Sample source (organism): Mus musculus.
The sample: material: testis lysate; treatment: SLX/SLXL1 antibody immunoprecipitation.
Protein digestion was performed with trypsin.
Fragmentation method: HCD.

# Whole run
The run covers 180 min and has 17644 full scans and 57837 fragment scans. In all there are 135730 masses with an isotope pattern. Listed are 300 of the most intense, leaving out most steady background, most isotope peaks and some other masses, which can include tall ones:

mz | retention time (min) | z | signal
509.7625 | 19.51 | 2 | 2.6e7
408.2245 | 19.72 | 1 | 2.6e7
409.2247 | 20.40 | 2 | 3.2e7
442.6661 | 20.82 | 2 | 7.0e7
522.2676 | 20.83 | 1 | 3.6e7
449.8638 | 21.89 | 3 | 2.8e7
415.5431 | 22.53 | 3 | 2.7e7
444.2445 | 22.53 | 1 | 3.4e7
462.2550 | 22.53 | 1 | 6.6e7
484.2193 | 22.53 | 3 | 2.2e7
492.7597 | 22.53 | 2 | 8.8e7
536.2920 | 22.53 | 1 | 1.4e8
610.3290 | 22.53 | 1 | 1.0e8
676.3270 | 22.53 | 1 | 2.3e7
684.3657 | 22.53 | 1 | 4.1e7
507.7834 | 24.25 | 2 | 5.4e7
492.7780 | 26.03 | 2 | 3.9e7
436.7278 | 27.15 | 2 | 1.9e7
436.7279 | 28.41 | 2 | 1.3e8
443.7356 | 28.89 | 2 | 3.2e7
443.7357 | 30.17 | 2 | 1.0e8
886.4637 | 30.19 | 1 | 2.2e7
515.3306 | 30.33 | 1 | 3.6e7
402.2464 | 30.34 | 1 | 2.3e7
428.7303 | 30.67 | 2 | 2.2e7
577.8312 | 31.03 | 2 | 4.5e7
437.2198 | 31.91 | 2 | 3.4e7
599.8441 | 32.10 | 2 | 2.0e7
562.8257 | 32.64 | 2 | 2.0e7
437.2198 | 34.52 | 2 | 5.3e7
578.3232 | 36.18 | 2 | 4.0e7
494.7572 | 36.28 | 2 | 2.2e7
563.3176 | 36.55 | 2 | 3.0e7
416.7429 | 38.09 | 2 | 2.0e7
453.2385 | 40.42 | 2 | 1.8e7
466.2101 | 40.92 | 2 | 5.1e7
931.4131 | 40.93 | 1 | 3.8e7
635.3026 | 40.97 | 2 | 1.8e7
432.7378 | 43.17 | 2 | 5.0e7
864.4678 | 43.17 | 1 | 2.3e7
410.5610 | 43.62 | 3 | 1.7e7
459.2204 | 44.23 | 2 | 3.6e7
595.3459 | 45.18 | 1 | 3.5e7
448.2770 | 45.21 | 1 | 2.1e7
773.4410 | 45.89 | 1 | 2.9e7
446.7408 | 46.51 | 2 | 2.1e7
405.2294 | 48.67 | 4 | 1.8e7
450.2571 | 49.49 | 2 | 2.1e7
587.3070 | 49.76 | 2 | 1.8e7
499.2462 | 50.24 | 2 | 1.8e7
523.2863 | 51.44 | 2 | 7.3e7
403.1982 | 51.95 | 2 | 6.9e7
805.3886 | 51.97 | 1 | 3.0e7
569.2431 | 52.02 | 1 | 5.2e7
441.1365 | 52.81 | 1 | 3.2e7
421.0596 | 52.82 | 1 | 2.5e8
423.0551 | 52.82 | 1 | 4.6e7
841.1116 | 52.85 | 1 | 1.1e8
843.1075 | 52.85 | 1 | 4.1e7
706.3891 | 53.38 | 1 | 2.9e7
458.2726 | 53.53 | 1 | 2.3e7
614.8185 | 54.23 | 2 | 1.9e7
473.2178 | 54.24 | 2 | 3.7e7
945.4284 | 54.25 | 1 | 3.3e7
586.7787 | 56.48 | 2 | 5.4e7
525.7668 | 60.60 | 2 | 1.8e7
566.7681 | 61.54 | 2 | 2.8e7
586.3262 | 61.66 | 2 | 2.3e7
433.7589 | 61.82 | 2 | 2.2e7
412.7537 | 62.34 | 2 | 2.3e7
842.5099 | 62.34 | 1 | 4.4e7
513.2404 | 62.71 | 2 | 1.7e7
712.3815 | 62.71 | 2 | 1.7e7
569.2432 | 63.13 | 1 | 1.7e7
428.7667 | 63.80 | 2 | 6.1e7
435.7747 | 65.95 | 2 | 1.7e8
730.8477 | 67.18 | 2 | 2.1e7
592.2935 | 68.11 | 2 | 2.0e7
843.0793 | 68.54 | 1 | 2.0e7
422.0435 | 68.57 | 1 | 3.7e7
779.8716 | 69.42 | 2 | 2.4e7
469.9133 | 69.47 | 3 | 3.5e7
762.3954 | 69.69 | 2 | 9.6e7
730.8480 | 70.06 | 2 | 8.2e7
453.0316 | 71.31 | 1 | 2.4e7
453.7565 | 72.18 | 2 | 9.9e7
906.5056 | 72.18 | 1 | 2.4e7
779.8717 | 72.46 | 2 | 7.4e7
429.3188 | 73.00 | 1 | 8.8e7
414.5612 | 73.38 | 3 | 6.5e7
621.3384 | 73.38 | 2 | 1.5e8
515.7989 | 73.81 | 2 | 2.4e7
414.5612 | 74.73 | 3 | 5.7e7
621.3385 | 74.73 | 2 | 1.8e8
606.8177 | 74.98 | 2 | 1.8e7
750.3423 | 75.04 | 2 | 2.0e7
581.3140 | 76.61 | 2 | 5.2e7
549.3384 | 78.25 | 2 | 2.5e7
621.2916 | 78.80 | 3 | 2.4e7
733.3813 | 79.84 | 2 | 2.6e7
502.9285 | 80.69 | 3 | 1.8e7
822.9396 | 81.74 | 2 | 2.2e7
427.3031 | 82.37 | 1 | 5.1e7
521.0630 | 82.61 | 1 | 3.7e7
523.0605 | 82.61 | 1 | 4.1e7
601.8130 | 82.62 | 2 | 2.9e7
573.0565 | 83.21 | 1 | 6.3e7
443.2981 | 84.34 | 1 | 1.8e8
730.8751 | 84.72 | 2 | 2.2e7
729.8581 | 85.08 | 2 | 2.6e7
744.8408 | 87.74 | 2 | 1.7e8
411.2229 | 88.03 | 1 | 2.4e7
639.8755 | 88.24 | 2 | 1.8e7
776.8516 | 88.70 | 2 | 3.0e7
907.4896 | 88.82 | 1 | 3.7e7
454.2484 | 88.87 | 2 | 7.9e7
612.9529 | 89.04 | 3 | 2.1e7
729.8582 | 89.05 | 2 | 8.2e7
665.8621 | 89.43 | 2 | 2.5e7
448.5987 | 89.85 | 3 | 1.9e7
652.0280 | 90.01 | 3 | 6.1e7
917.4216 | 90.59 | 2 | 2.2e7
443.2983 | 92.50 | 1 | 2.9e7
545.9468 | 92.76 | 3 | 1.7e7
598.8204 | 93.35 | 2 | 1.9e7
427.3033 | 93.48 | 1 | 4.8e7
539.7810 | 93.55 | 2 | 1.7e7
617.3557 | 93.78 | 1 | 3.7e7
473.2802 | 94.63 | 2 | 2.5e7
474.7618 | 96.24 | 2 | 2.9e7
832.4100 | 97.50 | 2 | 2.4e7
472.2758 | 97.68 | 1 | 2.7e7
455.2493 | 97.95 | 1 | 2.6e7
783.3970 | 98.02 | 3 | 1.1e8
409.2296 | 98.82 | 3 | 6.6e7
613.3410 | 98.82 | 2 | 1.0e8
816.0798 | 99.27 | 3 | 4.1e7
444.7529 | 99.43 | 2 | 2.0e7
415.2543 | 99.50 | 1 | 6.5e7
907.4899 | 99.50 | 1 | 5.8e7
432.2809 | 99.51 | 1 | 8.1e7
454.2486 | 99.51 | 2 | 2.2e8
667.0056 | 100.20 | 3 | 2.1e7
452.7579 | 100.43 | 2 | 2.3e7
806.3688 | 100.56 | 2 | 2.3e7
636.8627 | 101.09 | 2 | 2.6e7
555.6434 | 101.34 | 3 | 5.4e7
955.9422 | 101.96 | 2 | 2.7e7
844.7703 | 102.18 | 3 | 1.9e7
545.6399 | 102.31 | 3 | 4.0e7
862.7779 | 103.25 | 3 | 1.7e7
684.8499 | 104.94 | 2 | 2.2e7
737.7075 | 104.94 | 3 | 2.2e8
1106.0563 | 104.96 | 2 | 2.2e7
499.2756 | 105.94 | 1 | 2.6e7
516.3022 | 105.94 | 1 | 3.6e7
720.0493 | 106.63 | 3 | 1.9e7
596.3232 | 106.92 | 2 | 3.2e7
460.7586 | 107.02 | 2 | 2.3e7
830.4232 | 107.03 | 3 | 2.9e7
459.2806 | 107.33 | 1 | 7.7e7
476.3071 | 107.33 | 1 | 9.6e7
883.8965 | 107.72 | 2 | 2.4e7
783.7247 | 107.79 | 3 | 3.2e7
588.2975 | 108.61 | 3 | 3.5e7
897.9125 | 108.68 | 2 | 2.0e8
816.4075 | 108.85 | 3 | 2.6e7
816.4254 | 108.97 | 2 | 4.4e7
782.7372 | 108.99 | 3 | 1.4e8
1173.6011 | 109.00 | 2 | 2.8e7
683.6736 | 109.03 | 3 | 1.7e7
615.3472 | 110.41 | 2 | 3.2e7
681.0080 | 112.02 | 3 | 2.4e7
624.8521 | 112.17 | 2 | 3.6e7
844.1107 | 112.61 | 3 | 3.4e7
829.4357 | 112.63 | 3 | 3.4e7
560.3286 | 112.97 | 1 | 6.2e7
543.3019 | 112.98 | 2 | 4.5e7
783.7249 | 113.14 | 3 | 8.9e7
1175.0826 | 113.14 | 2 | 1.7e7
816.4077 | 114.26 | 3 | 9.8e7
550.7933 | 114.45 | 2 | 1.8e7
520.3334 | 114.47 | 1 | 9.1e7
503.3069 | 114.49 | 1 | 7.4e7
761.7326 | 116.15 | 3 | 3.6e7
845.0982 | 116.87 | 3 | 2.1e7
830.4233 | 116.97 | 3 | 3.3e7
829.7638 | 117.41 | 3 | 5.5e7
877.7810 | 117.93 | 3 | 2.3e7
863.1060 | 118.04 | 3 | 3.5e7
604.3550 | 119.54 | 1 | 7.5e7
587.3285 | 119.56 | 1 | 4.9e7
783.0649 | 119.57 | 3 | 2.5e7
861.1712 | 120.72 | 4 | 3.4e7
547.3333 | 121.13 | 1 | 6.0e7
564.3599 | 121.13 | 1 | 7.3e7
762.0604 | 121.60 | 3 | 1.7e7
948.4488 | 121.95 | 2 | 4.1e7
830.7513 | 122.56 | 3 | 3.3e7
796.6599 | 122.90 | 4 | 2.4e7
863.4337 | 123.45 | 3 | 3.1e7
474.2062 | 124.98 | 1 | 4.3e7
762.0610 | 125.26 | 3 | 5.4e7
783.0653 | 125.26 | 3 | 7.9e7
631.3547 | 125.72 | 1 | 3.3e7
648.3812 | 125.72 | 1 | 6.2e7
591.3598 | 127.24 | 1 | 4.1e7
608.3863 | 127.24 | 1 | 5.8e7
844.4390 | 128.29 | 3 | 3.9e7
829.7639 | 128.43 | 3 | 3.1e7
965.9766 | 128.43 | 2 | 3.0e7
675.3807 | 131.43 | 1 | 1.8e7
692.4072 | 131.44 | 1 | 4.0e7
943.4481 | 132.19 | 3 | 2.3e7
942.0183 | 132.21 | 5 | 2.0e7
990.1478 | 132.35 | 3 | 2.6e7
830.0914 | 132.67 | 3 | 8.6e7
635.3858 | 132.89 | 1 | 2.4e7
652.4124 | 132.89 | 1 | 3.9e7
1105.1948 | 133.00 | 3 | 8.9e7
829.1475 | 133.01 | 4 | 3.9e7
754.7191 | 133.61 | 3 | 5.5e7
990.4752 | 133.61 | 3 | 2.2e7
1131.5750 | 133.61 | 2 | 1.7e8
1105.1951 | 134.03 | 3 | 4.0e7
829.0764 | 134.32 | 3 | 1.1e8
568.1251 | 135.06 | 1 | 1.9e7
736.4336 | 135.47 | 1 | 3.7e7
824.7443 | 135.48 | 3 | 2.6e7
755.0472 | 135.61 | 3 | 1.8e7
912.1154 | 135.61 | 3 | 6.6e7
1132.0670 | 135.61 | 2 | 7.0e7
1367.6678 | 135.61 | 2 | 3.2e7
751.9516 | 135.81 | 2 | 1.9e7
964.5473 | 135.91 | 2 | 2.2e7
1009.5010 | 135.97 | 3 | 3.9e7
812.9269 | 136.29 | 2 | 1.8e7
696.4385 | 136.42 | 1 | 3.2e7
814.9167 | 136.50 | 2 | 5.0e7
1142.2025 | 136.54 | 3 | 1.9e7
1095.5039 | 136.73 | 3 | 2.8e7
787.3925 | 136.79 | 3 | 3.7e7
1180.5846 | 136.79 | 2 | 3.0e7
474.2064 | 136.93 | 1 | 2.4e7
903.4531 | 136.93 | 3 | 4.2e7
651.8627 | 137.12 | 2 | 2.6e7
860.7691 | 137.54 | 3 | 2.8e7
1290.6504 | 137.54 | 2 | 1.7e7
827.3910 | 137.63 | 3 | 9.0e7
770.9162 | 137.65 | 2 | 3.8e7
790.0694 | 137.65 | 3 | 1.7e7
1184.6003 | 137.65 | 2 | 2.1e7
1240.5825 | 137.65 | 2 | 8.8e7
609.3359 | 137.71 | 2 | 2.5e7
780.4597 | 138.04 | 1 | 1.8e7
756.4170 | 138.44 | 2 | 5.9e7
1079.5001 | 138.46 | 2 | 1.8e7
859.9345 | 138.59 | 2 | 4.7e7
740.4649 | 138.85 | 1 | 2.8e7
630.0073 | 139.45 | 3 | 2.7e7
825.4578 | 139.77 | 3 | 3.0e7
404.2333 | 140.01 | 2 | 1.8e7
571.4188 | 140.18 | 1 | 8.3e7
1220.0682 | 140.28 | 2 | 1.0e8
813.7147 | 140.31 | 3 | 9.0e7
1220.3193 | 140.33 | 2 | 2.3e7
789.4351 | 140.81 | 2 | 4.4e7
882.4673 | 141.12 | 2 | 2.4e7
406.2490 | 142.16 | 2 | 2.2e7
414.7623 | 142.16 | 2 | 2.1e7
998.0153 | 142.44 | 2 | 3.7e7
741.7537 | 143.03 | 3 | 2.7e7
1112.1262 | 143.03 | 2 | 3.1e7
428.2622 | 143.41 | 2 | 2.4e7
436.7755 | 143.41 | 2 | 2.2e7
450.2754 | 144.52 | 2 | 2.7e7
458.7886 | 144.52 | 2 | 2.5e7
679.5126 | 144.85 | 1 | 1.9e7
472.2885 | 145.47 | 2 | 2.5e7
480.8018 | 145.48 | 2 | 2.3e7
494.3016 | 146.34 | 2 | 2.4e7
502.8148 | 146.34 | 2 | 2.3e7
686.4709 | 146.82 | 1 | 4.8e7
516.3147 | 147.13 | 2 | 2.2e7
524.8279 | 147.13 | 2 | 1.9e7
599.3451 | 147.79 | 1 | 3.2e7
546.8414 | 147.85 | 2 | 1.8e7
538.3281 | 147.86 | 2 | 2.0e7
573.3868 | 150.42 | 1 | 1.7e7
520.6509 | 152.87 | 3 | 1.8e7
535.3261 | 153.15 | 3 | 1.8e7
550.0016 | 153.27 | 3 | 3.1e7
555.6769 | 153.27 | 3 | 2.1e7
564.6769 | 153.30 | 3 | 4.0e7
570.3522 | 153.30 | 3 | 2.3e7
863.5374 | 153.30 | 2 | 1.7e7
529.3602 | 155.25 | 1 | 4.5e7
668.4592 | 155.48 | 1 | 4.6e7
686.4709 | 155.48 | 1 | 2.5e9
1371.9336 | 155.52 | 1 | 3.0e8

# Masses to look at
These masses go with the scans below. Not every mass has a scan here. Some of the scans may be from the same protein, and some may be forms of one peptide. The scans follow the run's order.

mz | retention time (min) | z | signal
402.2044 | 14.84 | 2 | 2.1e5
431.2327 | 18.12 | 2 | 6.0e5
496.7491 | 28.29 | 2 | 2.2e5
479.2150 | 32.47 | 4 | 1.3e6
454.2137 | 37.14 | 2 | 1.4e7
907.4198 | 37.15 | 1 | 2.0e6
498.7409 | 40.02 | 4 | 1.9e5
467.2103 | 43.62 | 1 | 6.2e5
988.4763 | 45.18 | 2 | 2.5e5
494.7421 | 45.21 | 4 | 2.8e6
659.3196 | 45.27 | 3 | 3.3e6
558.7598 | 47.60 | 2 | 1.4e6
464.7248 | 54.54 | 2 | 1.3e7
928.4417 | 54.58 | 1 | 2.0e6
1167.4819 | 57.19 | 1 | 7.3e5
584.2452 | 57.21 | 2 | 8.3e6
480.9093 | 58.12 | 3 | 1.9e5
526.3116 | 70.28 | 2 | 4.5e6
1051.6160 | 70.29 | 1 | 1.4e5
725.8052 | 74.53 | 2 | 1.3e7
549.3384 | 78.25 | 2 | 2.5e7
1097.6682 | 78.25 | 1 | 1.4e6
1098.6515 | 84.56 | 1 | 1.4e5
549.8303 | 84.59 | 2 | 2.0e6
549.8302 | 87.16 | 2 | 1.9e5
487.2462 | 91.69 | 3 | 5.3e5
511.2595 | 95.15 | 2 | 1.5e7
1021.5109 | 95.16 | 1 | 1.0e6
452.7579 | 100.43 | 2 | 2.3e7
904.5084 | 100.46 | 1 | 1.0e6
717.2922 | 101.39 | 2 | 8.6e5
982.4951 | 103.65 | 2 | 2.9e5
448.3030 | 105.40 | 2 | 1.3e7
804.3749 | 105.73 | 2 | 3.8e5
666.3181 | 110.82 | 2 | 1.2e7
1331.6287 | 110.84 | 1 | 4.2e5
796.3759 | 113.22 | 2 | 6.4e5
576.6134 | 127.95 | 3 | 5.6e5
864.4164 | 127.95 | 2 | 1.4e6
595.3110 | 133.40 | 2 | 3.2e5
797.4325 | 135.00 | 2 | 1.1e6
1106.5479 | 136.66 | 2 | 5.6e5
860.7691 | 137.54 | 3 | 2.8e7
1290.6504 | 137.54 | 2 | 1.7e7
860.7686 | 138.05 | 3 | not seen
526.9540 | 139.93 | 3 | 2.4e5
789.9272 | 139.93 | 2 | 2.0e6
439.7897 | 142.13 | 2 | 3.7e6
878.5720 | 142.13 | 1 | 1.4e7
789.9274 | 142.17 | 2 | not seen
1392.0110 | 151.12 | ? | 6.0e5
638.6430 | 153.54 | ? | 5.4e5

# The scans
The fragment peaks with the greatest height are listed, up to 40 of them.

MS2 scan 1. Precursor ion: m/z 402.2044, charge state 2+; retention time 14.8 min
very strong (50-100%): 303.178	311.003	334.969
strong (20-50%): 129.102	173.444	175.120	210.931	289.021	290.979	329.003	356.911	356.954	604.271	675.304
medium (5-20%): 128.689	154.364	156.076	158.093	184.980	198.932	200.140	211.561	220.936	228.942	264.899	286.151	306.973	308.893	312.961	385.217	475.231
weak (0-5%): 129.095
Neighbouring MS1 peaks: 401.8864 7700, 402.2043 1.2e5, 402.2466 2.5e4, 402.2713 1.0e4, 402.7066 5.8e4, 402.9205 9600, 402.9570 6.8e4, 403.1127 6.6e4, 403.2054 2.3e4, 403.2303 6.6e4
Possible identities:
  KAEGDQR (0.99)
Peaks accounted for: y1 (175.120); y2 (303.178); y4 (475.231); y5 (604.271); y6 (675.304); b2 (200.140); y1-NH3 (158.093); y2-NH3 (286.151)

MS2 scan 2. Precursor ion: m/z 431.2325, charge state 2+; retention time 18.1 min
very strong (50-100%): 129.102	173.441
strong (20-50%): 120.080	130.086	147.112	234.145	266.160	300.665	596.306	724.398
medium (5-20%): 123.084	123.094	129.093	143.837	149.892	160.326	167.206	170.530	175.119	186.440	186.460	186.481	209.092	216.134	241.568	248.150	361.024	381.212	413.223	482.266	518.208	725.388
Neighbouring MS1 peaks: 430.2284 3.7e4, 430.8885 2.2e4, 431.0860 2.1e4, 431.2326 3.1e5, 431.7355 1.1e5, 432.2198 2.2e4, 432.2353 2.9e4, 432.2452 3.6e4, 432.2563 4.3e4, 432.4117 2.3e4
Possible identities:
  HKNTFSK (0.99)
Peaks accounted for: y1 (147.112); y2 (234.145); y3 (381.212); y4 (482.266); y5 (596.306); y6 (724.398); b2 (266.160); y1-H2O (129.102); y1-NH3 (130.086); y2-H2O (216.134); b2-H2O (248.150); imm F (120.080)

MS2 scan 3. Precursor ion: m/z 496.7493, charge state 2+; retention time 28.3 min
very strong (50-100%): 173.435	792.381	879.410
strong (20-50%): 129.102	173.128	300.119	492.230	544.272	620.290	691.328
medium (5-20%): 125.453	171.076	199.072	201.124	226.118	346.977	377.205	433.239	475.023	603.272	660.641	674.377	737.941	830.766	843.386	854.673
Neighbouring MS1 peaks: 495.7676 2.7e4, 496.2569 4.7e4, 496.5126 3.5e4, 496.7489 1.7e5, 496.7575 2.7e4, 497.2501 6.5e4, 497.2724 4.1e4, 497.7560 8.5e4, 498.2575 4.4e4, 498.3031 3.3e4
Possible identities:
  LSTAQDTEK (0.99)
Peaks accounted for: y3 (377.205); y4 (492.230); y5 (620.290); y6 (691.328); y7 (792.381); y8 (879.410); b2 (201.124); y1-H2O (129.102); a2 (173.128)

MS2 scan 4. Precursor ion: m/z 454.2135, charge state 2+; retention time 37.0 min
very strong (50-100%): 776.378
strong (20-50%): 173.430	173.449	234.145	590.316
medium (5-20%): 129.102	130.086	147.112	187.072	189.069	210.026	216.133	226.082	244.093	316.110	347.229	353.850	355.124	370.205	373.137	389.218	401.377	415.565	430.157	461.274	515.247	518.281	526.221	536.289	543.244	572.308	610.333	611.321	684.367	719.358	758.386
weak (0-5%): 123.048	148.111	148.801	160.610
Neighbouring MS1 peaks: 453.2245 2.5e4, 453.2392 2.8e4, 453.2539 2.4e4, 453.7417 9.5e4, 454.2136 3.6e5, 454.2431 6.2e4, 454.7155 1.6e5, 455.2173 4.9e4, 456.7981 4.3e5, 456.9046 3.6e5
Possible identities:
  MGEENISK (0.99)
Peaks accounted for: y1 (147.112); y2 (234.145); y3 (347.229); y4 (461.274); y5 (590.316); y6 (719.358); y7 (776.378); b2 (189.069); y1-H2O (129.102); y1-NH3 (130.086); y2-H2O (216.133); y5-H2O (572.308); internal-GE (187.072); internal-EN-H2O (226.082); internal-EN (244.093); internal-EEN-H2O (355.124); internal-EEN (373.137); internal-GEEN (430.157)

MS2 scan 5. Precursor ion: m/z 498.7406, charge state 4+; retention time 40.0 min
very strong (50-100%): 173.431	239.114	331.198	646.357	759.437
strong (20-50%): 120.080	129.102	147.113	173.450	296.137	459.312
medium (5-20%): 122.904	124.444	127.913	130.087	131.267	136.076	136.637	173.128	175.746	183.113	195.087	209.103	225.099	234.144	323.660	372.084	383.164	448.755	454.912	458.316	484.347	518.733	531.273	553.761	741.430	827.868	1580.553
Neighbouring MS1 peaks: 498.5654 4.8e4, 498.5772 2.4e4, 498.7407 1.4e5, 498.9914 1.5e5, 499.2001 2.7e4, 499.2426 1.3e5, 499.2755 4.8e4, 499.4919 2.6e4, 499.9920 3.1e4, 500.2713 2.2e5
Possible identities:
  LSAHSPGHVSGHFM[Oxidation]AEPSK (0.90)
Peaks accounted for: y1 (147.113); y2 (234.144); y3 (331.198); y5 (531.273); y10 2+ (553.761); y1-H2O (129.102); y1-NH3 (130.087); b2-H2O (183.113); a2 (173.128); internal-SAH (296.137); imm F (120.080)

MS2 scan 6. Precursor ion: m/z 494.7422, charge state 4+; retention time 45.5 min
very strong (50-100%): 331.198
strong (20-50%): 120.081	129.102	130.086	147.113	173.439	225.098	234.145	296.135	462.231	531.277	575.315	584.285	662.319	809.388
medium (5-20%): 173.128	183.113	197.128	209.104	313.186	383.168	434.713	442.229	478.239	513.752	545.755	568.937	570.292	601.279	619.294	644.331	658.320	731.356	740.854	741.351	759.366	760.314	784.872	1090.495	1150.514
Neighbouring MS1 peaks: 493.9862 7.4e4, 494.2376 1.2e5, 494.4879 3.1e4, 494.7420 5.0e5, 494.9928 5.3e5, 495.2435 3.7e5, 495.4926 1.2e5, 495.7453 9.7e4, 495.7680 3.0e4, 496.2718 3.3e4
Compared with scan 5, this peptide measures about 15.99 Da lighter. Shared peaks include that scan's y1, y2, y3 and y5. Moved by the same mass, divided by the ion's charge: scan 5's y10 2+ to 545.755.
Possible identities:
  LSAHSPGHVSGHFMAEPSK (0.99)
Peaks accounted for: y1 (147.113); y2 (234.145); y3 (331.198); y5 (531.277); y6 (662.319); y7 (809.388); y10 (1090.495); y10 2+ (545.755); y14 2+ (740.854); y16 3+ (568.937); b12 2+ (584.285); y1-H2O (129.102); y1-NH3 (130.086); y3-H2O (313.186); y4-H2O (442.229); b2-H2O (183.113); b5-H2O (478.239); a2 (173.128); internal-AH (209.104); internal-HS (225.098); internal-SAH (296.135); internal-SAHS (383.168); imm F (120.081)

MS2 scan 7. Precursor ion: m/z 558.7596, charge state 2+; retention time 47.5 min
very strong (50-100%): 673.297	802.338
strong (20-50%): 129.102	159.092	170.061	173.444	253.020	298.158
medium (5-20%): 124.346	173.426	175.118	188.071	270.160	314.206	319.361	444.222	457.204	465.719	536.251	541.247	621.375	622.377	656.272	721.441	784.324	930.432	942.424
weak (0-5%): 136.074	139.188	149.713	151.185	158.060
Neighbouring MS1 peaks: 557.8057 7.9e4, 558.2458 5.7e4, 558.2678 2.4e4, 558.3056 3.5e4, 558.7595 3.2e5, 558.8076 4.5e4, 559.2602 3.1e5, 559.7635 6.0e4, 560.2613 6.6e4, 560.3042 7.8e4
Possible identities:
  WKEN[Deamidated]GYYR (0.85)
Peaks accounted for: y1 (175.118); y5 (673.297); y6 (802.338); y7 (930.432); y7 2+ (465.719); b3 (444.222); y5-NH3 (656.272); y6-H2O (784.324); y7-NH3 2+ (457.204); b2-NH3 (298.158); b4-H2O (541.247); imm Y (136.074); imm W (159.092)

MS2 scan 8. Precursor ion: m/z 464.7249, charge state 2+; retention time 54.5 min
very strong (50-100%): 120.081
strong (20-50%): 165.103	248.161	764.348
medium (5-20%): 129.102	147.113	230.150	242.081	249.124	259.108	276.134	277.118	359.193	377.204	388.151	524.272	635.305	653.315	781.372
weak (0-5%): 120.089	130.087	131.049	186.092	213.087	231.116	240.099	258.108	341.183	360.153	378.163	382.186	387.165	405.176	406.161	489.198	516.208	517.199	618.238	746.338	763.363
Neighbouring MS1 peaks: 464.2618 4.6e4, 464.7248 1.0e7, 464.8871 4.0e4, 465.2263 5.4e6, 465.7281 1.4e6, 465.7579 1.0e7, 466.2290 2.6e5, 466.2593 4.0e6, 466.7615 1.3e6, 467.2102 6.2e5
Possible identities:
  FQEFETK (0.99)
Peaks accounted for: y1 (147.113); y2 (248.161); y3 (377.204); y4 (524.272); y5 (653.315); y6 (781.372); b2 (276.134); b3 (405.176); y1-H2O (129.102); y1-NH3 (130.087); y2-H2O (230.150); y3-H2O (359.193); y5-H2O (635.305); y6-H2O (763.363); y6-NH3 (764.348); y6-H2O 2+ (382.186); b2-NH3 (259.108); b3-H2O (387.165); b3-NH3 (388.151); internal-QE-H2O (240.099); internal-EF-CO (249.124); internal-QE (258.108); internal-EF (277.118); internal-EFE (406.161); imm F (120.081)

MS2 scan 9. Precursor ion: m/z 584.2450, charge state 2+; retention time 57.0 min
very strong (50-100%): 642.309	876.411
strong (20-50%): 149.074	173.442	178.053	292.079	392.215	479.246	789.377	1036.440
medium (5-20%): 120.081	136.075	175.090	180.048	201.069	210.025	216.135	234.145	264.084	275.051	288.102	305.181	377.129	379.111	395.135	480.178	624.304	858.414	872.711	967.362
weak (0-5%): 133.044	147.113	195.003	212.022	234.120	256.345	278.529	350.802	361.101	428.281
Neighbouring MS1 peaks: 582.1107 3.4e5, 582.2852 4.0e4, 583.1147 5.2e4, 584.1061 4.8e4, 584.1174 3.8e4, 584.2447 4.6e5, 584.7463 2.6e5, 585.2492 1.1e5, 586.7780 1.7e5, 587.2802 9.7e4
Possible identities:
  MC[Carbamidomethyl]SFYSSASK (0.99)
Peaks accounted for: y1 (147.113); y2 (234.145); y3 (305.181); y4 (392.215); y5 (479.246); y6 (642.309); y7 (789.377); y8 (876.411); y9 (1036.440); b2 (292.079); b3 (379.111); y2-H2O (216.135); y6-H2O (624.304); b3-H2O (361.101); a2 (264.084); imm F (120.081); imm C(cam) (133.044); imm Y (136.075)

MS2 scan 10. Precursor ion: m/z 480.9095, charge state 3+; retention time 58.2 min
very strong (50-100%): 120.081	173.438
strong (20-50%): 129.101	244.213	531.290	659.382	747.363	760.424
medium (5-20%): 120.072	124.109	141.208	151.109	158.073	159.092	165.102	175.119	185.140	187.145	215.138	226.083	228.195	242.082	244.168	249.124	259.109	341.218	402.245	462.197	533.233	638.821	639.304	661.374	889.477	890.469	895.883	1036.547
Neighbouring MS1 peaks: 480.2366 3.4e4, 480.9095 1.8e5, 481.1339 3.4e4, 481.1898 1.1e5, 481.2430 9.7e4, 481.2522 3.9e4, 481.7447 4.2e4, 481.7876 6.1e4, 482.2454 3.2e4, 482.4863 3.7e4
Compared with scan 8, the neutral mass is about 512.27 Da heavier. Shifted by that mass: scan 8's y1 to 659.382 (y5 here), y2 to 760.424 (y6 here), y3 to 889.477 (y7 here), y4 to 1036.547 (y8 here).
Possible identities:
  FQEFETKENIR (0.99)
Peaks accounted for: y1 (175.119); y3 (402.245); y4 (531.290); y5 (659.382); y6 (760.424); y7 (889.477); y8 (1036.547); y10-NH3 2+ (638.821); b2-NH3 (259.109); imm F (120.081)

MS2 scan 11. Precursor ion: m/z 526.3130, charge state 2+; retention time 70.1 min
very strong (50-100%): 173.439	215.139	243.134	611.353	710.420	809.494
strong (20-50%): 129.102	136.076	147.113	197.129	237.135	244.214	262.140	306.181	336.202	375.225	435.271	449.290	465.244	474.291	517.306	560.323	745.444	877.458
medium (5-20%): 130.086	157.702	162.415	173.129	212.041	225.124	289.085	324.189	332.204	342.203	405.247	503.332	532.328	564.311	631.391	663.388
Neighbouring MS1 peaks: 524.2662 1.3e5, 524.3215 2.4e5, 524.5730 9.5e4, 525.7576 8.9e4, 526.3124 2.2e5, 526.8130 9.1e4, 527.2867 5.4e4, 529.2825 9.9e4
Possible identities:
  ELVVHVLDK (0.99)
Peaks accounted for: y1 (147.113); y2 (262.140); y3 (375.225); y4 (474.291); y5 (611.353); y5 2+ (306.181); y6 (710.420); y7 (809.494); y7 2+ (405.247); b2 (243.134); b3 (342.203); y1-H2O (129.102); y1-NH3 (130.086); b2-H2O (225.124); b3-H2O (324.189); b5-H2O (560.323); a2 (215.139); precursor-H2O 2+ (517.306); internal-VH (237.135); internal-VVH (336.202); internal-VVHV (435.271); internal-LVVH (449.290); internal-HVLD (465.244)

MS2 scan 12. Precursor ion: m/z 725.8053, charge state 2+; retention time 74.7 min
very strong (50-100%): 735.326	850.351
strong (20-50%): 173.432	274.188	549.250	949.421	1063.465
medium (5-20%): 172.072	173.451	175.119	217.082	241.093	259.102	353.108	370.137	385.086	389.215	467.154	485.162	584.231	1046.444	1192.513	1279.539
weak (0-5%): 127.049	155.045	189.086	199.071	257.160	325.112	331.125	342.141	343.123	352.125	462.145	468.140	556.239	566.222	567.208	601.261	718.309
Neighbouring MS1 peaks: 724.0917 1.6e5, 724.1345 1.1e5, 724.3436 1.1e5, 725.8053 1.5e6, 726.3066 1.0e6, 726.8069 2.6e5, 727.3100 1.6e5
Possible identities:
  GNSENVDWC[Carbamidomethyl]DVR (0.99)
Peaks accounted for: y1 (175.119); y2 (274.188); y3 (389.215); y4 (549.250); y5 (735.326); y6 (850.351); y7 (949.421); y8 (1063.465); y9 (1192.513); y10 (1279.539); b2 (172.072); b3 (259.102); b6 (601.261); y2-NH3 (257.160); y8-NH3 (1046.444); b2-NH3 (155.045); b3-H2O (241.093); b4-H2O (370.137); b5-NH3 (485.162); b6-NH3 (584.231); internal-SE-CO (189.086); internal-SE-H2O (199.071); internal-SE (217.082); internal-NSE (331.125); internal-DWC[Carbamidomethyl] (462.145)

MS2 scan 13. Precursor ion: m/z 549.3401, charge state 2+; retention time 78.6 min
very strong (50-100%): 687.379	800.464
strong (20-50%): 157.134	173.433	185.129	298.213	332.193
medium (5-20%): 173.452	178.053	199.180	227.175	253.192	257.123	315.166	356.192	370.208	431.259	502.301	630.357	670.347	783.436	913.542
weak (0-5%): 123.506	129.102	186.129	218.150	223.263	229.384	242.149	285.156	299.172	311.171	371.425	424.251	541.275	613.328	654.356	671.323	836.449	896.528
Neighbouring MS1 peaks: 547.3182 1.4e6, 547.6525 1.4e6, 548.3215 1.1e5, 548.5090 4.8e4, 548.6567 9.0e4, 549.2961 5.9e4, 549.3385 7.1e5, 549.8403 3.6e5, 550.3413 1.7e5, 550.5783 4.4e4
Possible identities:
  ALILGQAVNAK (0.99)
Peaks accounted for: y2 (218.150); y3 (332.193); y4 (431.259); y5 (502.301); y6 (630.357); y7 (687.379); y8 (800.464); y9 (913.542); b2 (185.129); b3 (298.213); y1-H2O (129.102); y3-NH3 (315.166); y6-NH3 (613.328); y7-NH3 (670.347); y8-NH3 (783.436); y9-NH3 (896.528); a2 (157.134); internal-LI-CO (199.180); internal-LI (227.175); internal-GQA (257.123); internal-AVN (285.156); internal-LGQ (299.172); internal-GQAV (356.192); internal-LGQA (370.208)

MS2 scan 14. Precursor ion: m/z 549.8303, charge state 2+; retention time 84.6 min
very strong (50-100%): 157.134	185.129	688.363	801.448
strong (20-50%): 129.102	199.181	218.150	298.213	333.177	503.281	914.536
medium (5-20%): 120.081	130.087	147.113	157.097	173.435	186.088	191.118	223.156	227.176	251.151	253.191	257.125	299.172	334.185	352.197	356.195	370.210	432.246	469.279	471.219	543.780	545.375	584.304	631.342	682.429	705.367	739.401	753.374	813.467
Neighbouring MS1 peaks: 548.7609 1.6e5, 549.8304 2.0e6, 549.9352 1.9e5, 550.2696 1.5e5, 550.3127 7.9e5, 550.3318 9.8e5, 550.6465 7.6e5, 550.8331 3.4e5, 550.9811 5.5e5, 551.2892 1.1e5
Compared with scan 13, the neutral mass is about 0.98 Da heavier. The peaks in common include that scan's b2, b3 and y2. Shifted by that mass: scan 13's y3 to 333.177, y4 to 432.246, y5 to 503.281, y6 to 631.342, y7 to 688.363.
Possible identities:
  ALILGQAVN[Deamidated]AK (0.99)
Peaks accounted for: y1 (147.113); y2 (218.150); y3 (333.177); y4 (432.246); y5 (503.281); y6 (631.342); y7 (688.363); y8 (801.448); y9 (914.536); b2 (185.129); b3 (298.213); y1-H2O (129.102); y1-NH3 (130.087); a2 (157.134); internal-GQ (186.088); internal-LI-CO (199.181); internal-LI (227.176); internal-GQA (257.125); internal-LGQ (299.172); internal-GQAV (356.195); internal-LGQA (370.210)

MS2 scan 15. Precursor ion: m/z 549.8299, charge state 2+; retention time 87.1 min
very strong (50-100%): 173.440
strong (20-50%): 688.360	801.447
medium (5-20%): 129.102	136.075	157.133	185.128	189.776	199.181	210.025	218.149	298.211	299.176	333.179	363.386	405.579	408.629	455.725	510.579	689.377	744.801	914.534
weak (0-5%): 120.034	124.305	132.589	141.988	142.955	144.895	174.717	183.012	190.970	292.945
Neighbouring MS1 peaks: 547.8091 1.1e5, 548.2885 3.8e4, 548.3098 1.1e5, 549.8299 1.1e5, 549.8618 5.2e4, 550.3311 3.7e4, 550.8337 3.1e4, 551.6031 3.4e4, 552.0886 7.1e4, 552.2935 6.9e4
Same precursor as scan 14, but 2 min later. The peaks in common include scan 14's b2, b3, y2, y3, y7, y8 and y9.
Possible identities:
  ALILGQAVN[Deamidated]AK (0.95)
Peaks accounted for: y2 (218.149); y3 (333.179); y7 (688.360); y8 (801.447); y9 (914.534); b2 (185.128); b3 (298.211); y1-H2O (129.102); a2 (157.133)

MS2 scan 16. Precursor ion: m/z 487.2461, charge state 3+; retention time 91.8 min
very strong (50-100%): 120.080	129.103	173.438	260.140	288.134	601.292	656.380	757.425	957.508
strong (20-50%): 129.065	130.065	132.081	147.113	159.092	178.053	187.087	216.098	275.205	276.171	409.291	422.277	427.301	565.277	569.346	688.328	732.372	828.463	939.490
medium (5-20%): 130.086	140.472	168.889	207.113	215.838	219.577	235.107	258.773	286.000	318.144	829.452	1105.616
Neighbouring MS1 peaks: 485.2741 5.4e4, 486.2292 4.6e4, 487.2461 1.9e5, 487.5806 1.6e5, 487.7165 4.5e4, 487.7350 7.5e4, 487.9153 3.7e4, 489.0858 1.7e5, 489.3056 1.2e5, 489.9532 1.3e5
Possible identities:
  TWSQEATSFFKK (0.99)
Peaks accounted for: y1 (147.113); y2 (275.205); y3 (422.277); y4 (569.346); y5 (656.380); y6 (757.425); y7 (828.463); y8 (957.508); b2 (288.134); y1-H2O (129.103); y1-NH3 (130.086); y8-H2O (939.490); a2 (260.140); internal-SF-CO (207.113); internal-SQ (216.098); internal-SF (235.107); internal-FK (276.171); imm F (120.080); imm W (159.092)

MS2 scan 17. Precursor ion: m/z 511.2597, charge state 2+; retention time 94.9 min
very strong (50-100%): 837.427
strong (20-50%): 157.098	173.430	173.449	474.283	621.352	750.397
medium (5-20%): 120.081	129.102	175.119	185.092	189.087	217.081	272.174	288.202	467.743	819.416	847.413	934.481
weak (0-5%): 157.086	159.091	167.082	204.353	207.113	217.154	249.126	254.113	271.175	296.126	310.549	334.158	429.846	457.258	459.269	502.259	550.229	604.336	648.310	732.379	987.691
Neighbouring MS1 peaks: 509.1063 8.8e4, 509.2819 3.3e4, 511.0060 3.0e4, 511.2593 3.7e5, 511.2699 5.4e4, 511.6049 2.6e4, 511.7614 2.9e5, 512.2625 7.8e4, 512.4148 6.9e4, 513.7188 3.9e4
Possible identities:
  SPSEFWIR (0.99)
Peaks accounted for: y1 (175.119); y2 (288.202); y3 (474.283); y4 (621.352); y5 (750.397); y6 (837.427); y7 (934.481); y7 2+ (467.743); b2 (185.092); y2-NH3 (271.175); y3-NH3 (457.258); y5-H2O (732.379); y6-H2O (819.416); b2-H2O (167.082); b3-H2O (254.113); a2 (157.098); precursor-H2O 2+ (502.259); internal-SE-CO (189.087); internal-SE (217.081); internal-FW (334.158); internal-SEFW (550.229); imm F (120.081); imm W (159.091)

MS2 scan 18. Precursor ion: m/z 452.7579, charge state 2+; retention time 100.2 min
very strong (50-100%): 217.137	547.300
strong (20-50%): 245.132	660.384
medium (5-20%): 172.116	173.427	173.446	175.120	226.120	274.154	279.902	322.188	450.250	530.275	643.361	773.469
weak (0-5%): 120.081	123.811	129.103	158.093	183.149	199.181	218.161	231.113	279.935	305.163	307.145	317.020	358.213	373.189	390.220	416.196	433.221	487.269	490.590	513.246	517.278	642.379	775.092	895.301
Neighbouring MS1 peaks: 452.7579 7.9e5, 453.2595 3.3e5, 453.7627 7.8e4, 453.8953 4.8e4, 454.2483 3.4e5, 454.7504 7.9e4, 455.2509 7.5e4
Possible identities:
  MLLPQFR (0.99)
Peaks accounted for: y1 (175.120); y2 (322.188); y3 (450.250); y4 (547.300); y4 2+ (274.154); y5 (660.384); y6 (773.469); b2 (245.132); b3 (358.213); y1-NH3 (158.093); y2-NH3 (305.163); y3-NH3 (433.221); y4-NH3 (530.275); y5-NH3 (643.361); a2 (217.137); internal-PQ (226.120); internal-PQF (373.189); imm F (120.081)

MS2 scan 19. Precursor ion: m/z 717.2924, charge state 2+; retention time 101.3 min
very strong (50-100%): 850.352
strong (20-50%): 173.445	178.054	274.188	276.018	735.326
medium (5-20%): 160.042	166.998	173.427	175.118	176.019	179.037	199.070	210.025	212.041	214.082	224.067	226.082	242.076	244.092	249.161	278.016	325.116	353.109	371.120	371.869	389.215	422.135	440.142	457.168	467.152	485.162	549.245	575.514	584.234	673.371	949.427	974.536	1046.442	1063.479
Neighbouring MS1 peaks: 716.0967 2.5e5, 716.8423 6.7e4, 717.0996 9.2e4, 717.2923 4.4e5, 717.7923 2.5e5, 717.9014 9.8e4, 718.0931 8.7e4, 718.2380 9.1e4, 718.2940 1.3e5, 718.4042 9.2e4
Against scan 12, the neutral mass is about 17.03 Da lighter. Recurring here: that scan's y1, y2, y3, y4, y5, y6 and y7. Shifted by that mass: scan 12's b3 to 242.076, b6 to 584.234.
Possible identities:
  GN[Ammonia-loss]SENVDWC[Carbamidomethyl]DVR (0.70)
Peaks accounted for: y1 (175.118); y2 (274.188); y3 (389.215); y4 (549.245); y5 (735.326); y6 (850.352); y7 (949.427); b3 (242.076); b4 (371.120); b5 (485.162); b6 (584.234); y8-NH3 (1046.442); b3-H2O (224.067); b4-H2O (353.109); b5-H2O (467.152); a3 (214.082); a5 (457.168); internal-EN-H2O (226.082); internal-EN (244.092)

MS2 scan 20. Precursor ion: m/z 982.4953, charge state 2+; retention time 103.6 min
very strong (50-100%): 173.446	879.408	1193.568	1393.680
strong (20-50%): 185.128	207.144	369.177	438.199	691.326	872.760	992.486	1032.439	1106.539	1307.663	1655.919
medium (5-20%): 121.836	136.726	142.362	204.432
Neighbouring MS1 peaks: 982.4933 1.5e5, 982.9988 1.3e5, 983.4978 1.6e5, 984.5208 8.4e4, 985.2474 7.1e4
Possible identities:
  ALADTVSLSNLSTAQDTEK (0.90)
Peaks accounted for: y6 (691.326); y8 (879.408); y9 (992.486); y10 (1106.539); y11 (1193.568); y13 (1393.680); b2 (185.128)

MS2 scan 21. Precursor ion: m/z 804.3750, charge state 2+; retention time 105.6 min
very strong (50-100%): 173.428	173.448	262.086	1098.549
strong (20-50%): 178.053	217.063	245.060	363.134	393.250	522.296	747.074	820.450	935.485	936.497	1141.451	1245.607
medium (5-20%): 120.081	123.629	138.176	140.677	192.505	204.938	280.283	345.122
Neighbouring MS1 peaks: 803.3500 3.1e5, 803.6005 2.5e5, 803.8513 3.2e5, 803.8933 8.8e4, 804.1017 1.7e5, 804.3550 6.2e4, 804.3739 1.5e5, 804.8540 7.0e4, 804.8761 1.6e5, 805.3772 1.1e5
Possible identities:
  M[Oxidation]NTFYDAQVEFVK (0.99)
Peaks accounted for: y3 (393.250); y4 (522.296); y7 (820.450); y8 (935.485); y9 (1098.549); y10 (1245.607); b2 (262.086); b3 (363.134); b2-NH3 (245.060); b3-H2O (345.122); imm F (120.081)

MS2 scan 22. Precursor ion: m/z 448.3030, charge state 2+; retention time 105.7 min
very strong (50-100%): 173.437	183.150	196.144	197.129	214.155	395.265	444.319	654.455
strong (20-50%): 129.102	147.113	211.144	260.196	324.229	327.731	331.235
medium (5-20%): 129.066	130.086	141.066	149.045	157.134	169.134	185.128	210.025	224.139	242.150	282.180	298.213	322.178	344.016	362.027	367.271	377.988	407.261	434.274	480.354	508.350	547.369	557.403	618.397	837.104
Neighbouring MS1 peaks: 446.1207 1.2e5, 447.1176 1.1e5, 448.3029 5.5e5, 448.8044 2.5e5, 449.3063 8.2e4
Possible identities:
  QLPILALK (0.99)
Peaks accounted for: y1 (147.113); y2 (260.196); y3 (331.235); y4 (444.319); y5 (557.403); y6 (654.455); y6 2+ (327.731); b2 (242.150); y1-H2O (129.102); y1-NH3 (130.086); b2-H2O (224.139); b3-NH3 (322.178); b4-H2O (434.274); b6-H2O (618.397); a2 (214.155); internal-LA-CO (157.134); internal-LP-CO (183.150); internal-LA (185.128); internal-LP (211.144); internal-ILA (298.213); internal-LPI (324.229); internal-PILA (395.265); internal-PILAL (508.350)

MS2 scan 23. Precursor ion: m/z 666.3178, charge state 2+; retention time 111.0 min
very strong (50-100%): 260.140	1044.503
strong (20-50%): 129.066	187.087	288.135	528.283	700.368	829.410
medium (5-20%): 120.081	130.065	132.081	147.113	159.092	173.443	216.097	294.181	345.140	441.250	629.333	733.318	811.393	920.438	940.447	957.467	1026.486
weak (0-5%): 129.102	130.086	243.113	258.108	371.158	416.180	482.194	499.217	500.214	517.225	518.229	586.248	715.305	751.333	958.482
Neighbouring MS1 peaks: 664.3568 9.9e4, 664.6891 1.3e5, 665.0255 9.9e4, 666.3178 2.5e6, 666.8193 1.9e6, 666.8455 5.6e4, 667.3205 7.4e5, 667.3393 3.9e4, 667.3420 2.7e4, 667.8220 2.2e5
Against scan 16, this peptide measures about 128.10 Da lighter. Recurring here: scan 16's b2 and y1. Shifted by that mass: scan 16's y3 to 294.181 (y2 here), y4 to 441.250 (y3 here), y5 to 528.283 (y4 here), y6 to 629.333 (y5 here), y7 to 700.368 (y6 here).
Possible identities:
  TWSQEATSFFK (0.99)
Peaks accounted for: y1 (147.113); y2 (294.181); y3 (441.250); y4 (528.283); y5 (629.333); y6 (700.368); y7 (829.410); y8 (957.467); y9 (1044.503); b2 (288.135); y1-H2O (129.102); y1-NH3 (130.086); y7-H2O (811.393); y8-NH3 (940.447); y9-H2O (1026.486); a2 (260.140); internal-SQ (216.097); internal-QE (258.108); internal-SQE (345.140); internal-SQEA (416.180); imm F (120.081); imm W (159.092)

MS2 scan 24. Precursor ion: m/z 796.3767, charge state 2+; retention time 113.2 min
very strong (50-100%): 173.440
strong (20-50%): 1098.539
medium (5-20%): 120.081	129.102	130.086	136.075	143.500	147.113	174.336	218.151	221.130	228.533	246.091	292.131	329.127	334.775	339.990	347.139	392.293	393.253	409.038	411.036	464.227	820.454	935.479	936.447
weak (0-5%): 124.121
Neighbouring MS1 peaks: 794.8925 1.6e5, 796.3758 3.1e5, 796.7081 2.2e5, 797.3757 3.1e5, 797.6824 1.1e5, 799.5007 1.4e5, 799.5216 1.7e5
Relative to scan 21, the neutral mass is about 16.00 Da lighter. The peaks in common include that scan's y3, y7, y8 and y9. Shifted by that mass: that scan's b2 to 246.091, b3 to 347.139.
Possible identities:
  MNTFYDAQVEFVK (0.99)
Peaks accounted for: y1 (147.113); y3 (393.253); y7 (820.454); y8 (935.479); y9 (1098.539); b2 (246.091); b3 (347.139); y1-H2O (129.102); y1-NH3 (130.086); b3-H2O (329.127); imm F (120.081); imm Y (136.075)

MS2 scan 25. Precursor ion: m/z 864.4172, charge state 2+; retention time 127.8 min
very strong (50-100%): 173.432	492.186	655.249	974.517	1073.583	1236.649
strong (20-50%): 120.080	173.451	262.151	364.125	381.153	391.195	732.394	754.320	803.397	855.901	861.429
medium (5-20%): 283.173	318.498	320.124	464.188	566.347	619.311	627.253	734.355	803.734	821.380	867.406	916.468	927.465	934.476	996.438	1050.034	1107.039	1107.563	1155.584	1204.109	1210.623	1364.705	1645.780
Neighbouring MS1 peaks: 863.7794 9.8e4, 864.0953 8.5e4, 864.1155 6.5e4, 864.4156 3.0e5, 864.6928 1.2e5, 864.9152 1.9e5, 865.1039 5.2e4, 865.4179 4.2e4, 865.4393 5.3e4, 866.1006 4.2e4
Possible identities:
  [Gln->pyro-Glu]-QDHQYVIEILDESR (0.99)
Peaks accounted for: y2 (262.151); y3 (391.195); y5 (619.311); y6 (732.394); y7 (861.429); y8 (974.517); y9 (1073.583); y10 (1236.649); y11 (1364.705); b3 (364.125); b4 (492.186); b5 (655.249); b6 (754.320); b7 (867.406); b8 (996.438); a4 (464.188); a5 (627.253); precursor-NH3 2+ (855.901); internal-DHQ (381.153)

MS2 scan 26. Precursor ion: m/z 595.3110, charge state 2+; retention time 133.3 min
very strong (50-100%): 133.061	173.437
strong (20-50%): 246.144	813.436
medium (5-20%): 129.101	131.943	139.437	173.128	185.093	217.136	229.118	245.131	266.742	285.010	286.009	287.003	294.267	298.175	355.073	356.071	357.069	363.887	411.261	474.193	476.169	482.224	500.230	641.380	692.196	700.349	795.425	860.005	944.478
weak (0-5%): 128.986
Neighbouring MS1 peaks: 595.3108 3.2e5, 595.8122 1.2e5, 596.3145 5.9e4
Possible identities:
  VTSDPSLLMLN (0.99)
Peaks accounted for: y1 (133.061); y2 (246.144); b5 (500.230); b7 (700.349); b8 (813.436); b9 (944.478); y2-NH3 (229.118); b5-H2O (482.224); b8-H2O (795.425); a2 (173.128); internal-PSL (298.175); internal-PSLL (411.261)

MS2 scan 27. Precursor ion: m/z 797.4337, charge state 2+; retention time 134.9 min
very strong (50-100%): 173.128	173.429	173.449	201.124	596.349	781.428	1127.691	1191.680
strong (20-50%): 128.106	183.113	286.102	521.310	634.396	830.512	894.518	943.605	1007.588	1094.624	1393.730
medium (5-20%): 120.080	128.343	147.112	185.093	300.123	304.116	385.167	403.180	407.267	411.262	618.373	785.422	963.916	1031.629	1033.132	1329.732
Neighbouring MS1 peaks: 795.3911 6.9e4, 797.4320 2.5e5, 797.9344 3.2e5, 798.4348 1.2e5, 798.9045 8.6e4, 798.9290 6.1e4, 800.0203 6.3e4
Possible identities:
  VTSDPSLLM[Oxidation]LNFLK (0.99)
Peaks accounted for: y1 (147.112); y3 (407.267); y4 (521.310); y5 (634.396); y6 (781.428); y7 (894.518); y8 (1007.588); y9 (1094.624); y10 (1191.680); y10 2+ (596.349); y12 (1393.730); b2 (201.124); b4 (403.180); y7-CH4SO (830.512); y10-CH4SO (1127.691); b2-H2O (183.113); b4-H2O (385.167); a2 (173.128); internal-PS (185.093); internal-TSD-H2O (286.102); internal-TSD (304.116); internal-PSLL (411.262); imm F (120.080)

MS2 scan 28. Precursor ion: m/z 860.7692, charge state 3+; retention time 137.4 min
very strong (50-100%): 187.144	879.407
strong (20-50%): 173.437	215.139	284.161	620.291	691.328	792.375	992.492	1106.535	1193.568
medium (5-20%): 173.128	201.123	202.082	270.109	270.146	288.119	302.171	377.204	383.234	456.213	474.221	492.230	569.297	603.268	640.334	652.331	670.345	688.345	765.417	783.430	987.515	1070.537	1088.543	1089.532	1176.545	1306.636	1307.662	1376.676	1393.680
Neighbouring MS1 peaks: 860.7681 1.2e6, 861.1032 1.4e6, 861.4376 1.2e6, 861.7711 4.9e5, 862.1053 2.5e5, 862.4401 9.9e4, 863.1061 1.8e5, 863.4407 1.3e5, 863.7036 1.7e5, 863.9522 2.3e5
Compared with scan 20, this peptide measures about 616.31 Da heavier. Recurring here: that scan's y6, y8, y9, y10, y11 and y13.
Possible identities:
  TLSVSEALADTVSLSNLSTAQDTEK (0.99)
Peaks accounted for: y3 (377.204); y4 (492.230); y5 (620.291); y6 (691.328); y7 (792.375); y8 (879.407); y9 (992.492); y10 (1106.535); y11 (1193.568); y13 (1393.680); b2 (215.139); b3 (302.171); b7 (688.345); b11 (1088.543); y4-H2O (474.221); y5-NH3 (603.268); y11-NH3 (1176.545); b3-H2O (284.161); b4-H2O (383.234); b7-H2O (670.345); b8-H2O (783.430); b11-H2O (1070.537); a2 (187.144); internal-LS-CO (173.128); internal-LS (201.123); internal-SN (202.082); internal-SEA-H2O (270.109); internal-SEA (288.119)

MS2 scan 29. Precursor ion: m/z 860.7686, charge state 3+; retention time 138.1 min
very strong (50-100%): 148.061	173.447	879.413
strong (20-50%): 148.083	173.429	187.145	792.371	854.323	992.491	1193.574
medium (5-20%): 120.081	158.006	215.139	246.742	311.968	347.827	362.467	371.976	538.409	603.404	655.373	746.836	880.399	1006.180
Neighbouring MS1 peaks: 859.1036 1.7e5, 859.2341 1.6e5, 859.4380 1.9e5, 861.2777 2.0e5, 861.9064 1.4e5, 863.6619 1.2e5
Same precursor as scan 28. The peaks in common include that scan's b2, y7, y8, y9 and y11.
Possible identities:
  TLSVSEALADTVSLSNLSTAQDTEK (0.60)
Peaks accounted for: y7 (792.371); y8 (879.413); y9 (992.491); y11 (1193.574); b2 (215.139); a2 (187.145)

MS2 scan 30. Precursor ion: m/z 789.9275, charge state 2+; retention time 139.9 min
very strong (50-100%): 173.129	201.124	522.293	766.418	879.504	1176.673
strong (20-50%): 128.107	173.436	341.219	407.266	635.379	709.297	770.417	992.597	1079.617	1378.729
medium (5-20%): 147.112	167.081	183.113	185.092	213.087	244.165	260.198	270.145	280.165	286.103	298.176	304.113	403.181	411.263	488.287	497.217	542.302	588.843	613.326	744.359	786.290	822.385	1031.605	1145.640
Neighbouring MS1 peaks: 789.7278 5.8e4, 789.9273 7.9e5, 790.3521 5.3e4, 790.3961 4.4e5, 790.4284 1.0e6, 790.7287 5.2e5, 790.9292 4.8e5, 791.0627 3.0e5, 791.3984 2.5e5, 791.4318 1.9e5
Against scan 27, this peptide measures about 15.01 Da lighter. Recurring here: that scan's b2, b4, y1 and y3. Moved by the same mass: that scan's y6 to 766.418, y7 to 879.504, y8 to 992.597, y9 to 1079.617, y10 to 1176.673.
Possible identities:
  VTSDPSLLMLN[Deamidated]FLK (0.99)
Peaks accounted for: y1 (147.112); y2 (260.198); y3 (407.266); y4 (522.293); y5 (635.379); y6 (766.418); y7 (879.504); y8 (992.597); y9 (1079.617); y10 (1176.673); y10 2+ (588.843); y12 (1378.729); b2 (201.124); b4 (403.181); y8-NH3 2+ (488.287); b2-H2O (183.113); b3-H2O (270.145); a2 (173.129); internal-PS-H2O (167.081); internal-PS (185.092); internal-DP (213.087); internal-PSL-H2O (280.165); internal-TSD-H2O (286.103); internal-PSL (298.176); internal-TSD (304.113); internal-PSLL (411.263); internal-PSLLM (542.302)

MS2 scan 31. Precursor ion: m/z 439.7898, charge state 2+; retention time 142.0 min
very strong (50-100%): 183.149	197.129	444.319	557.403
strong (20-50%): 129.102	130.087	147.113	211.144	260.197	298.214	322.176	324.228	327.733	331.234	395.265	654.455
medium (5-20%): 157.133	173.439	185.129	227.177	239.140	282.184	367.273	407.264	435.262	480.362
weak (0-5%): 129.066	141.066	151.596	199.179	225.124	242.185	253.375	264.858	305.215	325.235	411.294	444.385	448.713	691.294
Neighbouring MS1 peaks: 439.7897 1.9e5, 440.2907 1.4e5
Relative to scan 22, the neutral mass is about 17.03 Da lighter. Shared peaks include that scan's y1, y2, y3, y4, y5, y6 and y6 2+. Shifted by that mass: scan 22's b2 to 225.124.
Possible identities:
  [Gln->pyro-Glu]-QLPILALK (0.99)
Peaks accounted for: y1 (147.113); y2 (260.197); y3 (331.234); y4 (444.319); y5 (557.403); y6 (654.455); y6 2+ (327.733); b2 (225.124); b3 (322.176); b4 (435.262); y1-H2O (129.102); y1-NH3 (130.087); y2-H2O (242.185); a2 (197.129); a4 (407.264); internal-LA-CO (157.133); internal-LP-CO (183.149); internal-LA (185.129); internal-IL-CO (199.179); internal-LP (211.144); internal-IL (227.177); internal-ILA (298.214); internal-LPI (324.228); internal-PILA (395.265); internal-ILAL (411.294)

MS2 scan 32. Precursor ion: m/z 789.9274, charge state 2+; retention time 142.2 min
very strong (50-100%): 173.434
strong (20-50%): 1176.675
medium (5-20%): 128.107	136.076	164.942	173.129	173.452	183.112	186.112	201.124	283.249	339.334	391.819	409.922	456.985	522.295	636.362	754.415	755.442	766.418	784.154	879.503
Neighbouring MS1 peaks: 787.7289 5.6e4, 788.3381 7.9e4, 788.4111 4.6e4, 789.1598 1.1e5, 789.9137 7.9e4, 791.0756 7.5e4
The same precursor as scan 30, but 2 min later. Shared peaks include that scan's b2, y4, y6, y7 and y10.
Possible identities:
  VTSDPSLLMLN[Deamidated]FLK (0.85)
Peaks accounted for: y4 (522.295); y6 (766.418); y7 (879.503); y10 (1176.675); b2 (201.124); b2-H2O (183.112); a2 (173.129)

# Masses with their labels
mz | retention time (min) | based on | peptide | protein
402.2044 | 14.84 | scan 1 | KAEGDQR | Tdrd6 (or a close relative)
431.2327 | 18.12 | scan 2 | HKNTFSK | Tdrd6
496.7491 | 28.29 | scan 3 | LSTAQDTEK | Tdrd6
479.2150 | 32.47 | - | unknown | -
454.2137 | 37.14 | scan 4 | MGEENISK | Tdrd6
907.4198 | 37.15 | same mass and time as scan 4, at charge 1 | MGEENISK | Tdrd6
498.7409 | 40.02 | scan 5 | LSAHSPGHVSGHFM[Oxidation]AEPSK | Tdrd6
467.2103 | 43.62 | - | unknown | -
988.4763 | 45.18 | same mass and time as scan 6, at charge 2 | LSAHSPGHVSGHFMAEPSK | Tdrd6
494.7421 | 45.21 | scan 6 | LSAHSPGHVSGHFMAEPSK | Tdrd6
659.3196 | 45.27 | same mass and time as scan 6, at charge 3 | LSAHSPGHVSGHFMAEPSK | Tdrd6
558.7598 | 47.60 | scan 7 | WKEN[Deamidated]GYYR | Tdrd6
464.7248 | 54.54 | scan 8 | FQEFETK | Tdrd6
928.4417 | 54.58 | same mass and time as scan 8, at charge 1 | FQEFETK | Tdrd6
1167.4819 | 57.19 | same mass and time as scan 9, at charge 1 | MC[Carbamidomethyl]SFYSSASK | Tdrd6
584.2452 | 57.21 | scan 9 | MC[Carbamidomethyl]SFYSSASK | Tdrd6
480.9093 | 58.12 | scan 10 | FQEFETKENIR | Tdrd6
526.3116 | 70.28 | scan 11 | ELVVHVLDK | Tdrd6
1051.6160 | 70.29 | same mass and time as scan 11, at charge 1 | ELVVHVLDK | Tdrd6
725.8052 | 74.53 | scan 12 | GNSENVDWC[Carbamidomethyl]DVR | Tdrd6
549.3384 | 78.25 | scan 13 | ALILGQAVNAK | Tdrd6
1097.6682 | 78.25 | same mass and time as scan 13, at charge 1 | ALILGQAVNAK | Tdrd6
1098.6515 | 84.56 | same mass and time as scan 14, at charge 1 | ALILGQAVN[Deamidated]AK | Tdrd6
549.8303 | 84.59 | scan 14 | ALILGQAVN[Deamidated]AK | Tdrd6
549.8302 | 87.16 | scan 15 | ALILGQAVN[Deamidated]AK | Tdrd6
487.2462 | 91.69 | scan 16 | TWSQEATSFFKK | Tdrd6
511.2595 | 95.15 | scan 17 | SPSEFWIR | Tdrd6
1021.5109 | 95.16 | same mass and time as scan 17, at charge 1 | SPSEFWIR | Tdrd6
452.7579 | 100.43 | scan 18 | MLLPQFR | Tdrd6
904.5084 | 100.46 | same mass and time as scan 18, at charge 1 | MLLPQFR | Tdrd6
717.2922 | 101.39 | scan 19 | GN[Ammonia-loss]SENVDWC[Carbamidomethyl]DVR (uncertain) | Tdrd6, if the peptide is right
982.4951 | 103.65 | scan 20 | ALADTVSLSNLSTAQDTEK | Tdrd6
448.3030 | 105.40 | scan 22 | QLPILALK | Tdrd6
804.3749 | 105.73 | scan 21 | M[Oxidation]NTFYDAQVEFVK | Tdrd6
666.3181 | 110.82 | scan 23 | TWSQEATSFFK | Tdrd6
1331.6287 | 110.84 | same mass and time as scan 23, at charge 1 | TWSQEATSFFK | Tdrd6
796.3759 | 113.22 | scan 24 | MNTFYDAQVEFVK | Tdrd6
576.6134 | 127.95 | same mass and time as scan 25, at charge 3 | [Gln->pyro-Glu]-QDHQYVIEILDESR | Tdrd6
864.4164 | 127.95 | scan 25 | [Gln->pyro-Glu]-QDHQYVIEILDESR | Tdrd6
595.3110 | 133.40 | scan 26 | VTSDPSLLMLN | Tdrd6
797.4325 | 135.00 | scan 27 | VTSDPSLLM[Oxidation]LNFLK | Tdrd6
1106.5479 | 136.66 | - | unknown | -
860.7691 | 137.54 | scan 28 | TLSVSEALADTVSLSNLSTAQDTEK | Tdrd6
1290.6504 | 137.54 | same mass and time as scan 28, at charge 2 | TLSVSEALADTVSLSNLSTAQDTEK | Tdrd6
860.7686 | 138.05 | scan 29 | TLSVSEALADTVSLSNLSTAQDTEK (uncertain) | Tdrd6, if the peptide is right
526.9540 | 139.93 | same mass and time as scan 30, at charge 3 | VTSDPSLLMLN[Deamidated]FLK | Tdrd6
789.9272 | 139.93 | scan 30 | VTSDPSLLMLN[Deamidated]FLK | Tdrd6
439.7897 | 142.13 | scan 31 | [Gln->pyro-Glu]-QLPILALK | Tdrd6
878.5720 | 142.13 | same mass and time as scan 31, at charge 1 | [Gln->pyro-Glu]-QLPILALK | Tdrd6
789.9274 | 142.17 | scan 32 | VTSDPSLLMLN[Deamidated]FLK | Tdrd6
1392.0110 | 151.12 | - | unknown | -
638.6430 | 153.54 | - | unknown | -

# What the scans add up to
- Scans 1, 2, 3, 4, 5, 6, 7, 8, 9, 10, 11, 12, 13, 14, 15, 16, 17, 18, 20, 21, 22, 23, 24, 25, 26, 27, 28, 30, 31 and 32: 23 peptides of Tudor domain-containing protein 6 (Tdrd6, P61407). These scans cover residues 397-407, 491-511, 515-521, 526-535, 553-560, 579-605, 617-628, 634-664, 674-703, 709-715 and 722-760 of its 2134 residues. 1 of the peptides could also come from a close relative. Scans 19 and 29 may belong here too.